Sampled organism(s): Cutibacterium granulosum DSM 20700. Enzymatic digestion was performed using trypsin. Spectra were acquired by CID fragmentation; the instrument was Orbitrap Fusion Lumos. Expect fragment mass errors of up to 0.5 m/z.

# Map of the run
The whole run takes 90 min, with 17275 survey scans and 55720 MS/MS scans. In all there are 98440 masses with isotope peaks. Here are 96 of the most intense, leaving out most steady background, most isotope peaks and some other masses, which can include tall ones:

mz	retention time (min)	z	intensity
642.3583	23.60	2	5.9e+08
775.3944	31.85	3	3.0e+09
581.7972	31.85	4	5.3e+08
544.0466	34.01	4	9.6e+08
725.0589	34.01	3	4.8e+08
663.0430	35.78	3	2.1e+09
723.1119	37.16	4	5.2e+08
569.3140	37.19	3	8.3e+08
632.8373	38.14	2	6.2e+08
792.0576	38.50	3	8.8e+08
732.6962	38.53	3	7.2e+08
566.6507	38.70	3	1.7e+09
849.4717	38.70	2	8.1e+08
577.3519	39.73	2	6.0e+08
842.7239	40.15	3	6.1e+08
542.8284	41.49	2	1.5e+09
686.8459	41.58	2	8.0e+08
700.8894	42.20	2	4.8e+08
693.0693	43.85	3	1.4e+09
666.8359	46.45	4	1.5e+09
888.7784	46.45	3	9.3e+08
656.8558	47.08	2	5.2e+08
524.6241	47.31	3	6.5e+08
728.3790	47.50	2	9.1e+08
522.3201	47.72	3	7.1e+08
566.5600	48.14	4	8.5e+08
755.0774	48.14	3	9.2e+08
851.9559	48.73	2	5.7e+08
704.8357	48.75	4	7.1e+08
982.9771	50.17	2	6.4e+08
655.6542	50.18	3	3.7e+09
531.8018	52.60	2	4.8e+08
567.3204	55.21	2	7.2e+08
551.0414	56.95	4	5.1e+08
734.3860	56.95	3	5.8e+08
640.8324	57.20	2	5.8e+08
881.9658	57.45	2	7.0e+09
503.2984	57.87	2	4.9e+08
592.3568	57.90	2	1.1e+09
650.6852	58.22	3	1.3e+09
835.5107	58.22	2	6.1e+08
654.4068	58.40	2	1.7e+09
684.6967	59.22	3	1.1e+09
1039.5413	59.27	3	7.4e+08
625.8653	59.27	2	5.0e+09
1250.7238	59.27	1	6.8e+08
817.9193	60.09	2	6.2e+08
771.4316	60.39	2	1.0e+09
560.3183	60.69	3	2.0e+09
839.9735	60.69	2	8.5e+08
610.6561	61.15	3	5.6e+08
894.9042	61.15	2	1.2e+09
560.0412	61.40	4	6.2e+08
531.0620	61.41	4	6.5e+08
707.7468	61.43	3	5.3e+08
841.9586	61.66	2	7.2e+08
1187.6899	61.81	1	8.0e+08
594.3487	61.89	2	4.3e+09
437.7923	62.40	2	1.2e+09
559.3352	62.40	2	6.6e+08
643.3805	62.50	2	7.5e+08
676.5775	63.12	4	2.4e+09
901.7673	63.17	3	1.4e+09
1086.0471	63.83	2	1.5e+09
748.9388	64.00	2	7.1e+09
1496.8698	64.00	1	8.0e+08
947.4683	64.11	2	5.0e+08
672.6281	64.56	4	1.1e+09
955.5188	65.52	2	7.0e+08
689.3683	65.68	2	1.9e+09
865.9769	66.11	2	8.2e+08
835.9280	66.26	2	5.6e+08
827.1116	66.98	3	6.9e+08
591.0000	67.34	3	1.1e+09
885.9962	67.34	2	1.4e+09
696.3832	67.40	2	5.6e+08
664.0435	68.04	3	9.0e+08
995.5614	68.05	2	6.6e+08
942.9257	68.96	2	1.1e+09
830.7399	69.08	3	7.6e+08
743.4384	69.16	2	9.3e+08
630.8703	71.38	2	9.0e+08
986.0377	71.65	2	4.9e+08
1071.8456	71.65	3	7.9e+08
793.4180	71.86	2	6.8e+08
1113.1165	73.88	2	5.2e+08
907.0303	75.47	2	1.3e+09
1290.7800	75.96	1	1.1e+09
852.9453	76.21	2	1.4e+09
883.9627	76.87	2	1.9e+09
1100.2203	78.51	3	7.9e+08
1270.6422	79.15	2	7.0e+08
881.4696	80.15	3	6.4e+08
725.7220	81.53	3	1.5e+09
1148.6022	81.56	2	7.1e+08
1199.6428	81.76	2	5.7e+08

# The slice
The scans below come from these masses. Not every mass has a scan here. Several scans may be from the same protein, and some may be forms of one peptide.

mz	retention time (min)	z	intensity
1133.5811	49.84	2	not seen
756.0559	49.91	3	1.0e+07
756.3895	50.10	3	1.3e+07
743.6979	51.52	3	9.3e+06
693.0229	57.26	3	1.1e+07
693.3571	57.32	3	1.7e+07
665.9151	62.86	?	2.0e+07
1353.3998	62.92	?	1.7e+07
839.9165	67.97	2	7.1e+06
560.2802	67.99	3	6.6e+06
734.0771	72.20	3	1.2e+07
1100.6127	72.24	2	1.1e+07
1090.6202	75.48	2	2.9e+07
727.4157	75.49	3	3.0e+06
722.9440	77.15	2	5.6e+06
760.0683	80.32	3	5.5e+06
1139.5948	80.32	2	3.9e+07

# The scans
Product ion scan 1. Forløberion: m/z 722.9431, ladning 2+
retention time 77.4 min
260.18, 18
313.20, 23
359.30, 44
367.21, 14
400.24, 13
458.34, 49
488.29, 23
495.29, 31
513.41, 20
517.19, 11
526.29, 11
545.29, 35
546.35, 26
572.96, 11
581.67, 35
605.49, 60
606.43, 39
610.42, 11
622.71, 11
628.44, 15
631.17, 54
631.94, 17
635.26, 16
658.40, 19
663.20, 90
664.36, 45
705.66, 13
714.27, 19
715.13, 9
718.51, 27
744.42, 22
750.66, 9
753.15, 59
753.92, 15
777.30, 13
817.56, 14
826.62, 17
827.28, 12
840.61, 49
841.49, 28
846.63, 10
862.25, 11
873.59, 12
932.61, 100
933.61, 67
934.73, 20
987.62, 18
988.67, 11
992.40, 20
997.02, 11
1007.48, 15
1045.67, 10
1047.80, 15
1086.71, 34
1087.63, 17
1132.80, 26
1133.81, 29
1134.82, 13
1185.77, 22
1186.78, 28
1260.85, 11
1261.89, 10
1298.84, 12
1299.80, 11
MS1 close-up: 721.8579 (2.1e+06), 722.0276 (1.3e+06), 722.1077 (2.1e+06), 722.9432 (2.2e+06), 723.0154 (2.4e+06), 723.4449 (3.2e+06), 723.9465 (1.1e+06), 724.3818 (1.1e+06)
Best hit: AIQSLDVLFVVLK - confident, 99%
Labelled peaks:
260.18: y(2)+
313.20: b(3)+
359.30: y(3)+
400.24: b(4)+
458.34: y(4)+
495.29: b(5)-H2O+
513.41: b(5)+
605.49: y(5)+
610.42: b(6)-H2O+
628.44: b(6)+
631.17: y(11)++
714.27: parent-H2O++
718.51: y(6)+
817.56: y(7)+
840.61: b(8)+
841.49: b(8)+ 13C
932.61: y(8)+
933.61: y(8)+ 13C
987.62: b(9)+
988.67: b(9)+ 13C
1045.67: y(9)+
1086.71: b(10)+
1087.63: b(10)+ 13C
1132.80: y(10)+
1185.77: b(11)+
1260.85: y(11)+
1261.89: y(11)+ 13C
1298.84: b(12)+
1299.80: b(12)+ 13C

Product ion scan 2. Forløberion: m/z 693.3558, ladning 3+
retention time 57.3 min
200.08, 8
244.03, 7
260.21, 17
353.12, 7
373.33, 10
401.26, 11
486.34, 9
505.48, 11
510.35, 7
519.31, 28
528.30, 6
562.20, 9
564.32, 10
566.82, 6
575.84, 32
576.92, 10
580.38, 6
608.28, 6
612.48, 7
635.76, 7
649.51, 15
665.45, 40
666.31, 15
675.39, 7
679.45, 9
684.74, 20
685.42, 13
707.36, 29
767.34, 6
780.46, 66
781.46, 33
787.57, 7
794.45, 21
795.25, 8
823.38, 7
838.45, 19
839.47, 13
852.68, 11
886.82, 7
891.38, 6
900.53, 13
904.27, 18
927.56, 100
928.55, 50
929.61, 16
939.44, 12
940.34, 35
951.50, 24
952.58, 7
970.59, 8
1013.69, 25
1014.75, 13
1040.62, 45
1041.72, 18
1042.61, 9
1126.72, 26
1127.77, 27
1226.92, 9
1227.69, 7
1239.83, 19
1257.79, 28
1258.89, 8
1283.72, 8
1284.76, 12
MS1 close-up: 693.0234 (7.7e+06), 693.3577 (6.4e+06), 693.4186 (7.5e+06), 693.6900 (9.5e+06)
Best hit: AQAKEEHGWLFDTYLLR with an M+1 precursor - confident, 99%
Labelled peaks:
200.08: b(2)+ or b(4)++
401.26: y(3)+
505.48: b(13)+++
519.31: b(9)++
528.30: b(5)+
564.32: y(4)+
566.82: b(10)-H2O++
575.84: b(10)++
649.51: b(11)++
665.45: y(5)+
666.31: y(5)+ 13C
780.46: y(6)+
781.46: y(6)+ 13C
794.45: b(7)+
904.27: y(14)++
927.56: y(7)+
928.55: y(7)+ 13C
939.44: y(15)++
1040.62: y(8)+
1041.72: y(8)+ 13C
1283.72: y(10)+

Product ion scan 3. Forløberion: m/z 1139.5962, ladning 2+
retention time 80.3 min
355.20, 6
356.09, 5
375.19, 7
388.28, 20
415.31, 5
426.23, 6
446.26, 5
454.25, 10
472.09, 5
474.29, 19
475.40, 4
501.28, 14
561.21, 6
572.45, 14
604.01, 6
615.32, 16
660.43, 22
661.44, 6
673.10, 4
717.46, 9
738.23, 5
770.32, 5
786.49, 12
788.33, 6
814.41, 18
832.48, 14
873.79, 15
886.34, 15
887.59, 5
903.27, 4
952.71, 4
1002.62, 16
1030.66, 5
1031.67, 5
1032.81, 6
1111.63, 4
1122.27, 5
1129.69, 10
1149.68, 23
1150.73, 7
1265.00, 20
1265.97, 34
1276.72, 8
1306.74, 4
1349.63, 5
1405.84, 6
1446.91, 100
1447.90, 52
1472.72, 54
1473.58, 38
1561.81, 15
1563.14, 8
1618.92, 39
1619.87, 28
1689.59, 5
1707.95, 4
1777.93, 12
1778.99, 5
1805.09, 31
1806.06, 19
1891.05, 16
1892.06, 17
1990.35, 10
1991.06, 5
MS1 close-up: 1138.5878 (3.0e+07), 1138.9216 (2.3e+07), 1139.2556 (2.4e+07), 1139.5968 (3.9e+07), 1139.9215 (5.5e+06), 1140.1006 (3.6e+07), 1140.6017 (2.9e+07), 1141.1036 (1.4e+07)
Best hit: GGFLVWGDPSLFESTLAIVNR - confident, 99%
Labelled peaks:
375.19: b(4)+
388.28: y(3)+
446.26: a(5)+
474.29: b(5)+
475.40: b(5)+ 13C
501.28: y(4)+
572.45: y(5)+
660.43: b(6)+
661.44: b(6)+ 13C
717.46: b(7)+
786.49: y(7)+
814.41: b(8)-H2O+
832.48: b(8)+
873.79: y(8)+
903.27: y(16)++
952.71: y(17)++
1002.62: y(9)+
1111.63: b(11)-H2O+
1129.69: b(11)+
1149.68: y(10)+
1150.73: y(10)+ 13C
1276.72: b(12)+
1405.84: b(13)+
1446.91: y(13)+
1447.90: y(13)+ 13C
1561.81: y(14)+
1618.92: y(15)+
1619.87: y(15)+ 13C
1777.93: b(17)+
1778.99: b(17)+ 13C
1805.09: y(16)+
1806.06: y(16)+ 13C
1891.05: b(18)+
1892.06: b(18)+ 13C

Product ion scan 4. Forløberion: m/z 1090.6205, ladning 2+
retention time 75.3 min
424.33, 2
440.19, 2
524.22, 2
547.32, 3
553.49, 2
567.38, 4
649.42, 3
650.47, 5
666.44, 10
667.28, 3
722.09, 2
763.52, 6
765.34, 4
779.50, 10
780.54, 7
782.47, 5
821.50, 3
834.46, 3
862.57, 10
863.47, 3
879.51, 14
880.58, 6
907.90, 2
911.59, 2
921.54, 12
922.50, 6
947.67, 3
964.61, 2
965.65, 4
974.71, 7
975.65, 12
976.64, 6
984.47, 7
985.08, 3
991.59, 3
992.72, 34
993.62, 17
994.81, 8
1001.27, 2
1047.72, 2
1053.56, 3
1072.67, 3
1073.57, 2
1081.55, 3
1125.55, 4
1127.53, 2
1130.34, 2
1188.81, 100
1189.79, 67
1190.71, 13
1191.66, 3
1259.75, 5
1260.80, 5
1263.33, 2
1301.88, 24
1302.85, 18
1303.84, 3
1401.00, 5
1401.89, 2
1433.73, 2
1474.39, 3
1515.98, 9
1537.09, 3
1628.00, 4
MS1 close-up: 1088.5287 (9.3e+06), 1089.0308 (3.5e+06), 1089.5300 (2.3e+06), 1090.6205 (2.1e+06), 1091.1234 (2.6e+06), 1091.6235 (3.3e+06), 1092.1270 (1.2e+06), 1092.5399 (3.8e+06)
Best hit: GGVPIELNVIPGISSSLSLATR - confident, 99%
Labelled peaks:
424.33: b(5)+
547.32: y(5)+
553.49: b(6)+
666.44: b(7)+
667.28: b(7)+ 13C
763.52: b(8)-NH3+
834.46: y(8)+
862.57: b(9)-NH3+
863.47: b(9)-NH3+ 13C
879.51: b(9)+
880.58: b(9)+ 13C
921.54: y(9)+
922.50: y(9)+ 13C
964.61: a(10)+
974.71: b(10)-H2O+
975.65: b(10)-NH3+
976.64: b(10)-NH3+ 13C
992.72: b(10)+
993.62: b(10)+ 13C
1072.67: b(11)-NH3+
1188.81: y(12)+
1189.79: y(12)+ 13C
1259.75: b(13)+
1260.80: b(13)+ 13C
1301.88: y(13)+
1302.85: y(13)+ 13C
1401.00: y(14)+
1401.89: y(14)+ 13C
1433.73: b(15)+
1628.00: y(16)+

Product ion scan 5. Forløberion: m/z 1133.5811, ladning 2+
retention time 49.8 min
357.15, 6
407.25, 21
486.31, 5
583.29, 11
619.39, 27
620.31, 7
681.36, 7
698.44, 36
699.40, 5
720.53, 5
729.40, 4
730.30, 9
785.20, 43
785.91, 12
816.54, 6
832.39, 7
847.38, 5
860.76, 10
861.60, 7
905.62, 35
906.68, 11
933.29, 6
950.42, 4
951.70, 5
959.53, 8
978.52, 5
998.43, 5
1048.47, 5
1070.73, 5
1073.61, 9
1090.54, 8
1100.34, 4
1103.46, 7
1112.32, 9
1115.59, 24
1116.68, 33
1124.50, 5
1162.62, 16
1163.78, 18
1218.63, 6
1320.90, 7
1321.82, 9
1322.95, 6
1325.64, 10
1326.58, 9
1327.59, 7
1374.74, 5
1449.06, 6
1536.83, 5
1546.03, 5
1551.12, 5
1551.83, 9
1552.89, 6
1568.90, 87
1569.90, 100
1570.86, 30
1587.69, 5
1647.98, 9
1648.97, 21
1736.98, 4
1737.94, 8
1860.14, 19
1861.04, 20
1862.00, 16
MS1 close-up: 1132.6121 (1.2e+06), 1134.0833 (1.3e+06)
Best hit: LVELQDPPRPWQSTPDYPK - confident, 99%
Labelled peaks:
407.25: y(3)+
583.29: b(5)+
619.39: y(5)+
620.31: y(5)+ 13C
681.36: b(6)-NH3+
698.44: b(6)+
699.40: b(6)+ 13C
720.53: y(6)+
785.20: y(13)++
1048.47: b(9)+
1103.46: y(9)-H2O+
1218.63: y(10)+
1374.74: y(11)+
1551.83: y(13)-NH3+
1552.89: y(13)-NH3+ 13C
1568.90: y(13)+
1569.90: y(13)+ 13C
1647.98: b(14)+
1860.14: b(16)+
1861.04: b(16)+ 13C

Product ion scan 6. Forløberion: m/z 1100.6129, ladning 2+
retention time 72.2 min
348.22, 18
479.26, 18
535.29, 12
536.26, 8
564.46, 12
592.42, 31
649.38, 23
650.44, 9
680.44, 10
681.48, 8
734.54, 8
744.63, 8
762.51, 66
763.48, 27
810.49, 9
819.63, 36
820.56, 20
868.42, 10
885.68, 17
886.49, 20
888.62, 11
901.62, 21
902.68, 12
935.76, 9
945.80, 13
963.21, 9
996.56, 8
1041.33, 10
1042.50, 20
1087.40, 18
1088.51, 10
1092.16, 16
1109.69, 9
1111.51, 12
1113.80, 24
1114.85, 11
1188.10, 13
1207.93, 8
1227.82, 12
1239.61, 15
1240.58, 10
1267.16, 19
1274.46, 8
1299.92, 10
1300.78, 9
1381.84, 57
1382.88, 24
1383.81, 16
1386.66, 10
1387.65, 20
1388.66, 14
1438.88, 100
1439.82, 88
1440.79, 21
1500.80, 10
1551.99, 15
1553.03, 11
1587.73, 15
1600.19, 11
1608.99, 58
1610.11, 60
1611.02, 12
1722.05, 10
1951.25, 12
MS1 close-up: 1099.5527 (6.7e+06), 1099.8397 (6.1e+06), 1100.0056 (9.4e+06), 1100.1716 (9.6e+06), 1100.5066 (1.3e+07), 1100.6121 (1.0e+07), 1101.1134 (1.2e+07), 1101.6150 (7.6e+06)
Best hit: HLDLIGIGPGNPDWITLAAVK - fairly confident, 90%
Labelled peaks:
348.22: b(3)-H2O+
479.26: b(4)+
564.46: a(5)+
592.42: b(5)+
649.38: b(6)+
650.44: b(6)+ 13C
734.54: a(7)+
744.63: b(7)-H2O+
762.51: b(7)+
763.48: b(7)+ 13C
819.63: b(8)+
820.56: b(8)+ 13C
888.62: a(9)+
901.62: y(8)+
902.68: y(8)+ 13C
1113.80: y(10)+
1114.85: y(10)+ 13C
1227.82: y(11)+
1381.84: y(13)+
1382.88: y(13)+ 13C
1438.88: y(14)+
1439.82: y(14)+ 13C
1551.99: y(15)+
1553.03: y(15)+ 13C
1608.99: y(16)+
1610.11: y(16)+ 13C
1722.05: y(17)+

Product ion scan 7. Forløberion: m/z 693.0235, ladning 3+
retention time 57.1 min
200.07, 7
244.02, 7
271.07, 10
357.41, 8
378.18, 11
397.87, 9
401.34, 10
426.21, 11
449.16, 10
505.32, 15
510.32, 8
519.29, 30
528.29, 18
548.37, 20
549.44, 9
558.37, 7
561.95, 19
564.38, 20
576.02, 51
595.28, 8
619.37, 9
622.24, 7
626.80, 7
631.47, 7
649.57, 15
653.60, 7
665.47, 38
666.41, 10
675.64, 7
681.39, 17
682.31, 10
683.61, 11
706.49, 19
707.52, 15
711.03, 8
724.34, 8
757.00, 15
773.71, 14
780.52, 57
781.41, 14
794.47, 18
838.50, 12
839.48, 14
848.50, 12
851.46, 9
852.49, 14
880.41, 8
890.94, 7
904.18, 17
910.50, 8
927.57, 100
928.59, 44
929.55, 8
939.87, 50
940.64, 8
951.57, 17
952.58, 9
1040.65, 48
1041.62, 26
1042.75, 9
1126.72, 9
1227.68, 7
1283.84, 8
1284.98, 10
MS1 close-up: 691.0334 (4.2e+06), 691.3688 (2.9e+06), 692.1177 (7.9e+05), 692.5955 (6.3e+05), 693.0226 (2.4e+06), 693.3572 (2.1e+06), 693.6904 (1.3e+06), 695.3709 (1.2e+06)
Best hit: AQAKEEHGWLFDTYLLR - confident, 99%
Labelled peaks:
271.07: b(3)+
397.87: b(7)++
401.34: y(3)+
426.21: b(8)++
505.32: b(13)+++
510.32: b(5)-H2O+ or b(9)-H2O++
519.29: b(9)++
528.29: b(5)+
564.38: y(4)+
576.02: b(10)++
626.80: y(15)+++
649.57: b(11)++
665.47: y(5)+
666.41: y(5)+ 13C
711.03: y(11)++
780.52: y(6)+
781.41: y(6)+ 13C
794.47: b(7)+
851.46: b(8)+
904.18: y(14)++
910.50: y(7)-NH3+
927.57: y(7)+
928.59: y(7)+ 13C
939.87: y(15)++
1040.65: y(8)+
1041.62: y(8)+ 13C
1283.84: y(10)+

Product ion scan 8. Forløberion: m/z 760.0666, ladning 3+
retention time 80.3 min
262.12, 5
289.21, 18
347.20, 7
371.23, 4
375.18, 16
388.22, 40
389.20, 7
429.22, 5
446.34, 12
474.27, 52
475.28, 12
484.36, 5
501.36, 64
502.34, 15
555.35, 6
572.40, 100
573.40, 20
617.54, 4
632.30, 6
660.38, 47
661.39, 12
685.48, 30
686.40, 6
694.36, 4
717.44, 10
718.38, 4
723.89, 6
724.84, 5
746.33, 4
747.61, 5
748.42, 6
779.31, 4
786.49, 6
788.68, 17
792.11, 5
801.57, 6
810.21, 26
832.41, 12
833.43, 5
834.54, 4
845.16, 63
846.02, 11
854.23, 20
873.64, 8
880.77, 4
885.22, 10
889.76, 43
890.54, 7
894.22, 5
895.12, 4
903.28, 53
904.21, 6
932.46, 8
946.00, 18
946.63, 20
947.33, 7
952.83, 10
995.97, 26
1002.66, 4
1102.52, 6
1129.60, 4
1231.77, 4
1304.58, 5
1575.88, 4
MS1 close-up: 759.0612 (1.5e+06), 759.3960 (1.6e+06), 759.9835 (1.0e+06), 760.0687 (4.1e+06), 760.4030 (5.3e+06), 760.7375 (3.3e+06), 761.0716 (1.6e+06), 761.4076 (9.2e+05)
The same neutral mass as scan 3, in a different charge state and at about the same time. Recurring here: that scan's y(3)+, y(4)+, y(5)+, y(7)+, y(8)+, y(9)+, y(16)++ and y(17)++.
Best hit: GGFLVWGDPSLFESTLAIVNR - confident, 99%
Labelled peaks:
262.12: b(3)+
289.21: y(2)+
347.20: a(4)+
371.23: y(3)-NH3+
375.18: b(4)+
388.22: y(3)+
389.20: y(3)+ 13C
446.34: a(5)+
474.27: b(5)+
475.28: b(5)+ 13C
484.36: y(4)-NH3+
501.36: y(4)+
502.34: y(4)+ 13C
555.35: y(5)-NH3+
572.40: y(5)+
573.40: y(5)+ 13C
660.38: b(6)+
661.39: b(6)+ 13C
685.48: y(6)+
686.40: y(6)+ 13C
694.36: b(13)-H2O++
717.44: b(7)+
718.38: b(7)+ 13C
723.89: y(13)++
786.49: y(7)+
788.68: b(15)-H2O++
810.21: y(15)++
832.41: b(8)+
833.43: b(8)+ 13C
845.16: b(16)-H2O++
854.23: b(16)++
873.64: y(8)+
889.76: b(17)++
903.28: y(16)++
946.00: b(18)++
952.83: y(17)++
995.97: b(19)++
1002.66: y(9)+
1129.60: b(11)+

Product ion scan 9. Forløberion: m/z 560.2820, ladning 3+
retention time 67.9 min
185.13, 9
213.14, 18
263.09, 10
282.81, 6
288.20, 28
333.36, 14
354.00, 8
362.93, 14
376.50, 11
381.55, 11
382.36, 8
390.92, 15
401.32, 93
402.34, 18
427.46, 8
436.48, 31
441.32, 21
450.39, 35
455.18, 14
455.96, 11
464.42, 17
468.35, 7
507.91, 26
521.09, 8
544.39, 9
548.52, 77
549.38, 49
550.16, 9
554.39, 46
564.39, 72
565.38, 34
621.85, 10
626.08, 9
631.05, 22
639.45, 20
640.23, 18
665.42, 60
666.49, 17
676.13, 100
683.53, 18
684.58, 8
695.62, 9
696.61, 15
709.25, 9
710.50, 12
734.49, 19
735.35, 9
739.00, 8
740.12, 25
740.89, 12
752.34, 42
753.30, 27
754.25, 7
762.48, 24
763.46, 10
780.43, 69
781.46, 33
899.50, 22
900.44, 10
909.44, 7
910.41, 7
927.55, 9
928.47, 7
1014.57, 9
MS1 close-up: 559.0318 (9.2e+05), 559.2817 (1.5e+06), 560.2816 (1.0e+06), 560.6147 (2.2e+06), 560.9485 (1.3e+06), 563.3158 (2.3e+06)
Relative to scan 7, the neutral mass is about 398.22 Da lighter. Shared peaks include scan 7's y(3)+, y(4)+, y(5)+, y(6)+ and y(7)+. Moved by the same mass, divided by the ion's charge: that scan's b(11)++ to 450.39 (b(7)++ here).
Best hit: EEHGWLFDTYLLR - confident, 99%
Labelled peaks:
282.81: y(4)++
288.20: y(2)+
333.36: y(5)++
390.92: y(6)++
401.32: y(3)+
402.34: y(3)+ 13C
441.32: b(7)-H2O++
450.39: b(7)++
464.42: y(7)++
507.91: b(8)++
521.09: y(8)++
554.39: parent-H2O+++
564.39: y(4)+
565.38: y(4)+ 13C
665.42: y(5)+
666.49: y(5)+ 13C
696.61: b(11)++
752.34: b(6)+
753.30: b(6)+ 13C
762.48: y(6)-H2O+
763.46: y(6)-H2O+ 13C
780.43: y(6)+
781.46: y(6)+ 13C
899.50: b(7)+
900.44: b(7)+ 13C
909.44: y(7)-H2O+
927.55: y(7)+
928.47: y(7)+ 13C
1014.57: b(8)+

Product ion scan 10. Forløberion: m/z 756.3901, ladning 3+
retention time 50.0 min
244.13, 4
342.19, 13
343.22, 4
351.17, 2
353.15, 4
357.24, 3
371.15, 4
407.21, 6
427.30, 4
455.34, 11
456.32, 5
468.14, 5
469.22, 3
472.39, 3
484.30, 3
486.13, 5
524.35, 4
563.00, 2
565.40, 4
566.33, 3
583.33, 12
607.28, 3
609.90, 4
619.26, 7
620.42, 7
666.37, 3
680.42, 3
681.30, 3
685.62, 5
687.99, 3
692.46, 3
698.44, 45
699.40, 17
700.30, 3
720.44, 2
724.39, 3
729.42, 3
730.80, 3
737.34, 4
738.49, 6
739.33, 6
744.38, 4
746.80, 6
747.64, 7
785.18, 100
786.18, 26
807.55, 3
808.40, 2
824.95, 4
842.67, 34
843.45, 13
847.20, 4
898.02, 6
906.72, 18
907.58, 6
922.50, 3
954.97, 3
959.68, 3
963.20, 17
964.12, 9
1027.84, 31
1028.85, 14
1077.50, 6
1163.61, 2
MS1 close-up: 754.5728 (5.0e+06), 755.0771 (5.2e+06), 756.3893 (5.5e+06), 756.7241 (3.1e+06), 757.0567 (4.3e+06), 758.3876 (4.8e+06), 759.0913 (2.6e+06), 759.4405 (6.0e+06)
Best hit: LVELQDPPRPWQSTPDYPK with an M+1 precursor - fairly confident, 85% / LVELQDPPRPWQ(deam)STPDYPK - doubtful, 10%
Labelled peaks, assuming the first:
244.13: y(2)+
342.19: b(3)+
407.21: y(3)+
455.34: b(4)+
583.33: b(5)+
609.90: y(10)++
619.26: y(5)+
666.37: b(11)++
680.42: b(6)-H2O+
681.30: b(6)-NH3+
687.99: y(11)++
698.44: b(6)+
699.40: b(6)+ 13C
720.44: y(6)+
785.18: y(13)++
842.67: y(14)++
906.72: y(15)++
963.20: y(16)++
1027.84: y(17)++

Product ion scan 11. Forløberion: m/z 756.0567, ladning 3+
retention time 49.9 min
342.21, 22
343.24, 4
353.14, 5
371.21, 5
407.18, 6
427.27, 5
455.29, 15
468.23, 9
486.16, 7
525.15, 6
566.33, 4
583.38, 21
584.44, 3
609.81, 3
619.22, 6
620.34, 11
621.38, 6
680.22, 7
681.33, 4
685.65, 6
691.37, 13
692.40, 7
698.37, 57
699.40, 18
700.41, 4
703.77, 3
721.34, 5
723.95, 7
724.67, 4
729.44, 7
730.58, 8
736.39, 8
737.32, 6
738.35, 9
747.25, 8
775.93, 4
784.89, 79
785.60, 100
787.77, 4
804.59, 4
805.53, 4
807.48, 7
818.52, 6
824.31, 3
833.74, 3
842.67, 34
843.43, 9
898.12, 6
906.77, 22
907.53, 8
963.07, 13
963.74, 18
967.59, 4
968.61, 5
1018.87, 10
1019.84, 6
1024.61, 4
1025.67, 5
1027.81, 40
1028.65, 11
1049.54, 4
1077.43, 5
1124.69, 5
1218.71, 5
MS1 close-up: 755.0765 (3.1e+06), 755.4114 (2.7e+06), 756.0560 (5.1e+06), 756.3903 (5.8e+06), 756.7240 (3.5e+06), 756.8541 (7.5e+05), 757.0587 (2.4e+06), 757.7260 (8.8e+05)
The same neutral mass as scan 5, at another charge and at about the same time. The peaks in common include that scan's b(5)+, b(6)+, y(3)+, y(5)+, y(10)+ and y(13)++.
Best hit: LVELQDPPRPWQSTPDYPK - confident, 99%
Labelled peaks:
342.21: b(3)+
407.18: y(3)+
455.29: b(4)+
468.23: y(8)++
566.33: b(5)-NH3+
583.38: b(5)+
584.44: b(5)+ 13C
609.81: y(10)++
619.22: y(5)+
698.37: b(6)+
699.40: b(6)+ 13C
730.58: b(12)++
736.39: y(12)++
784.89: y(13)++
807.48: y(7)+
842.67: y(14)++
906.77: y(15)++
963.07: y(16)++
1027.81: y(17)++
1218.71: y(10)+

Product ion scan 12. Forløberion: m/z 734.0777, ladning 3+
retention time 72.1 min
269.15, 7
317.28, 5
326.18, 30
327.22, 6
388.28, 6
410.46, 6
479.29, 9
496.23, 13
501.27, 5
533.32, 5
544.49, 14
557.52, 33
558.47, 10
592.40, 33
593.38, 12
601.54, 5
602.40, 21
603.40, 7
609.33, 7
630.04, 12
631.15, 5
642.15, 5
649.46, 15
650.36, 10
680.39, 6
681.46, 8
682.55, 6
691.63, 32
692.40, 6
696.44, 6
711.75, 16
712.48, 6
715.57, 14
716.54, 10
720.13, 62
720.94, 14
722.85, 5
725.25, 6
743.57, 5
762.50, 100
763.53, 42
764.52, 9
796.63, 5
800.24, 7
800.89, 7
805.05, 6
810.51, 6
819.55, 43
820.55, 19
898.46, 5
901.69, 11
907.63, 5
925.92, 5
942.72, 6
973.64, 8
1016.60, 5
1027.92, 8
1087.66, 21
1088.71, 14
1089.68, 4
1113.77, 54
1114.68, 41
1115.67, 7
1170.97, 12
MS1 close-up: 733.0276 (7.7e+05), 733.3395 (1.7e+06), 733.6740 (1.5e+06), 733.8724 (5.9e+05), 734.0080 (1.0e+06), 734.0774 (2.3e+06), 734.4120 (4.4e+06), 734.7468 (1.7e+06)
The same neutral mass as scan 6, at another charge and at about the same time. The peaks in common include that scan's b(4)+, b(5)+, b(6)+, b(7)+, b(8)+, y(8)+ and y(10)+.
Best hit: HLDLIGIGPGNPDWITLAAVK - confident, 99%
Labelled peaks:
317.28: y(3)+
388.28: y(4)+
410.46: b(8)++
479.29: b(4)+
501.27: y(5)+
544.49: b(11)++
557.52: y(10)++
592.40: b(5)+
593.38: b(5)+ 13C
602.40: y(6)+
603.40: y(6)+ 13C
649.46: b(6)+
691.63: y(13)++
715.57: y(7)+
720.13: y(14)++
743.57: b(14)++
762.50: b(7)+
763.53: b(7)+ 13C
805.05: y(16)++
819.55: b(8)+
820.55: b(8)+ 13C
901.69: y(8)+
942.72: b(18)++
973.64: b(10)+
1016.60: y(9)+
1027.92: b(20)++
1087.66: b(11)+
1088.71: b(11)+ 13C
1113.77: y(10)+
1114.68: y(10)+ 13C

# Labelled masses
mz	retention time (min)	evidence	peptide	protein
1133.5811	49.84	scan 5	LVELQDPPRPWQSTPDYPK	Precorrin 6A synthase (U1GDW2)
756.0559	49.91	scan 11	LVELQDPPRPWQSTPDYPK	Precorrin 6A synthase (U1GDW2)
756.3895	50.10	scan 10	LVELQDPPRPWQSTPDYPK with an M+1 precursor	Precorrin 6A synthase (U1GDW2)
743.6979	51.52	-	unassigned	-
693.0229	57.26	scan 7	AQAKEEHGWLFDTYLLR	Precorrin 6A synthase (U1GDW2)
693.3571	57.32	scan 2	AQAKEEHGWLFDTYLLR with an M+1 precursor	Precorrin 6A synthase (U1GDW2)
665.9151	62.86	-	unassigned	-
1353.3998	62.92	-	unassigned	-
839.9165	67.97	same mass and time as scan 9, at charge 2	EEHGWLFDTYLLR	Precorrin 6A synthase (U1GDW2)
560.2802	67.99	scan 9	EEHGWLFDTYLLR	Precorrin 6A synthase (U1GDW2)
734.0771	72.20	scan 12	HLDLIGIGPGNPDWITLAAVK	Precorrin 6A synthase (U1GDW2)
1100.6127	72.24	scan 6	HLDLIGIGPGNPDWITLAAVK	Precorrin 6A synthase (U1GDW2)
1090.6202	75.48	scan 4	GGVPIELNVIPGISSSLSLATR	Precorrin 6A synthase (U1GDW2)
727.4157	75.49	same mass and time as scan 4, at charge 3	GGVPIELNVIPGISSSLSLATR	Precorrin 6A synthase (U1GDW2)
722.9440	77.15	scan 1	AIQSLDVLFVVLK	Precorrin 6A synthase (U1GDW2)
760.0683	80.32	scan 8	GGFLVWGDPSLFESTLAIVNR	Precorrin 6A synthase (U1GDW2)
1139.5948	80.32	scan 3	GGFLVWGDPSLFESTLAIVNR	Precorrin 6A synthase (U1GDW2)

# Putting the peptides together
- Scans 1, 2, 3, 4, 5, 6, 7, 8, 9, 10, 11 and 12: 7 peptides of Precorrin 6A synthase (H641_05963, U1GDW2). These scans cover residues 4-37, 70-88, 115-135, 144-165 and 246-262 of its 264 residues.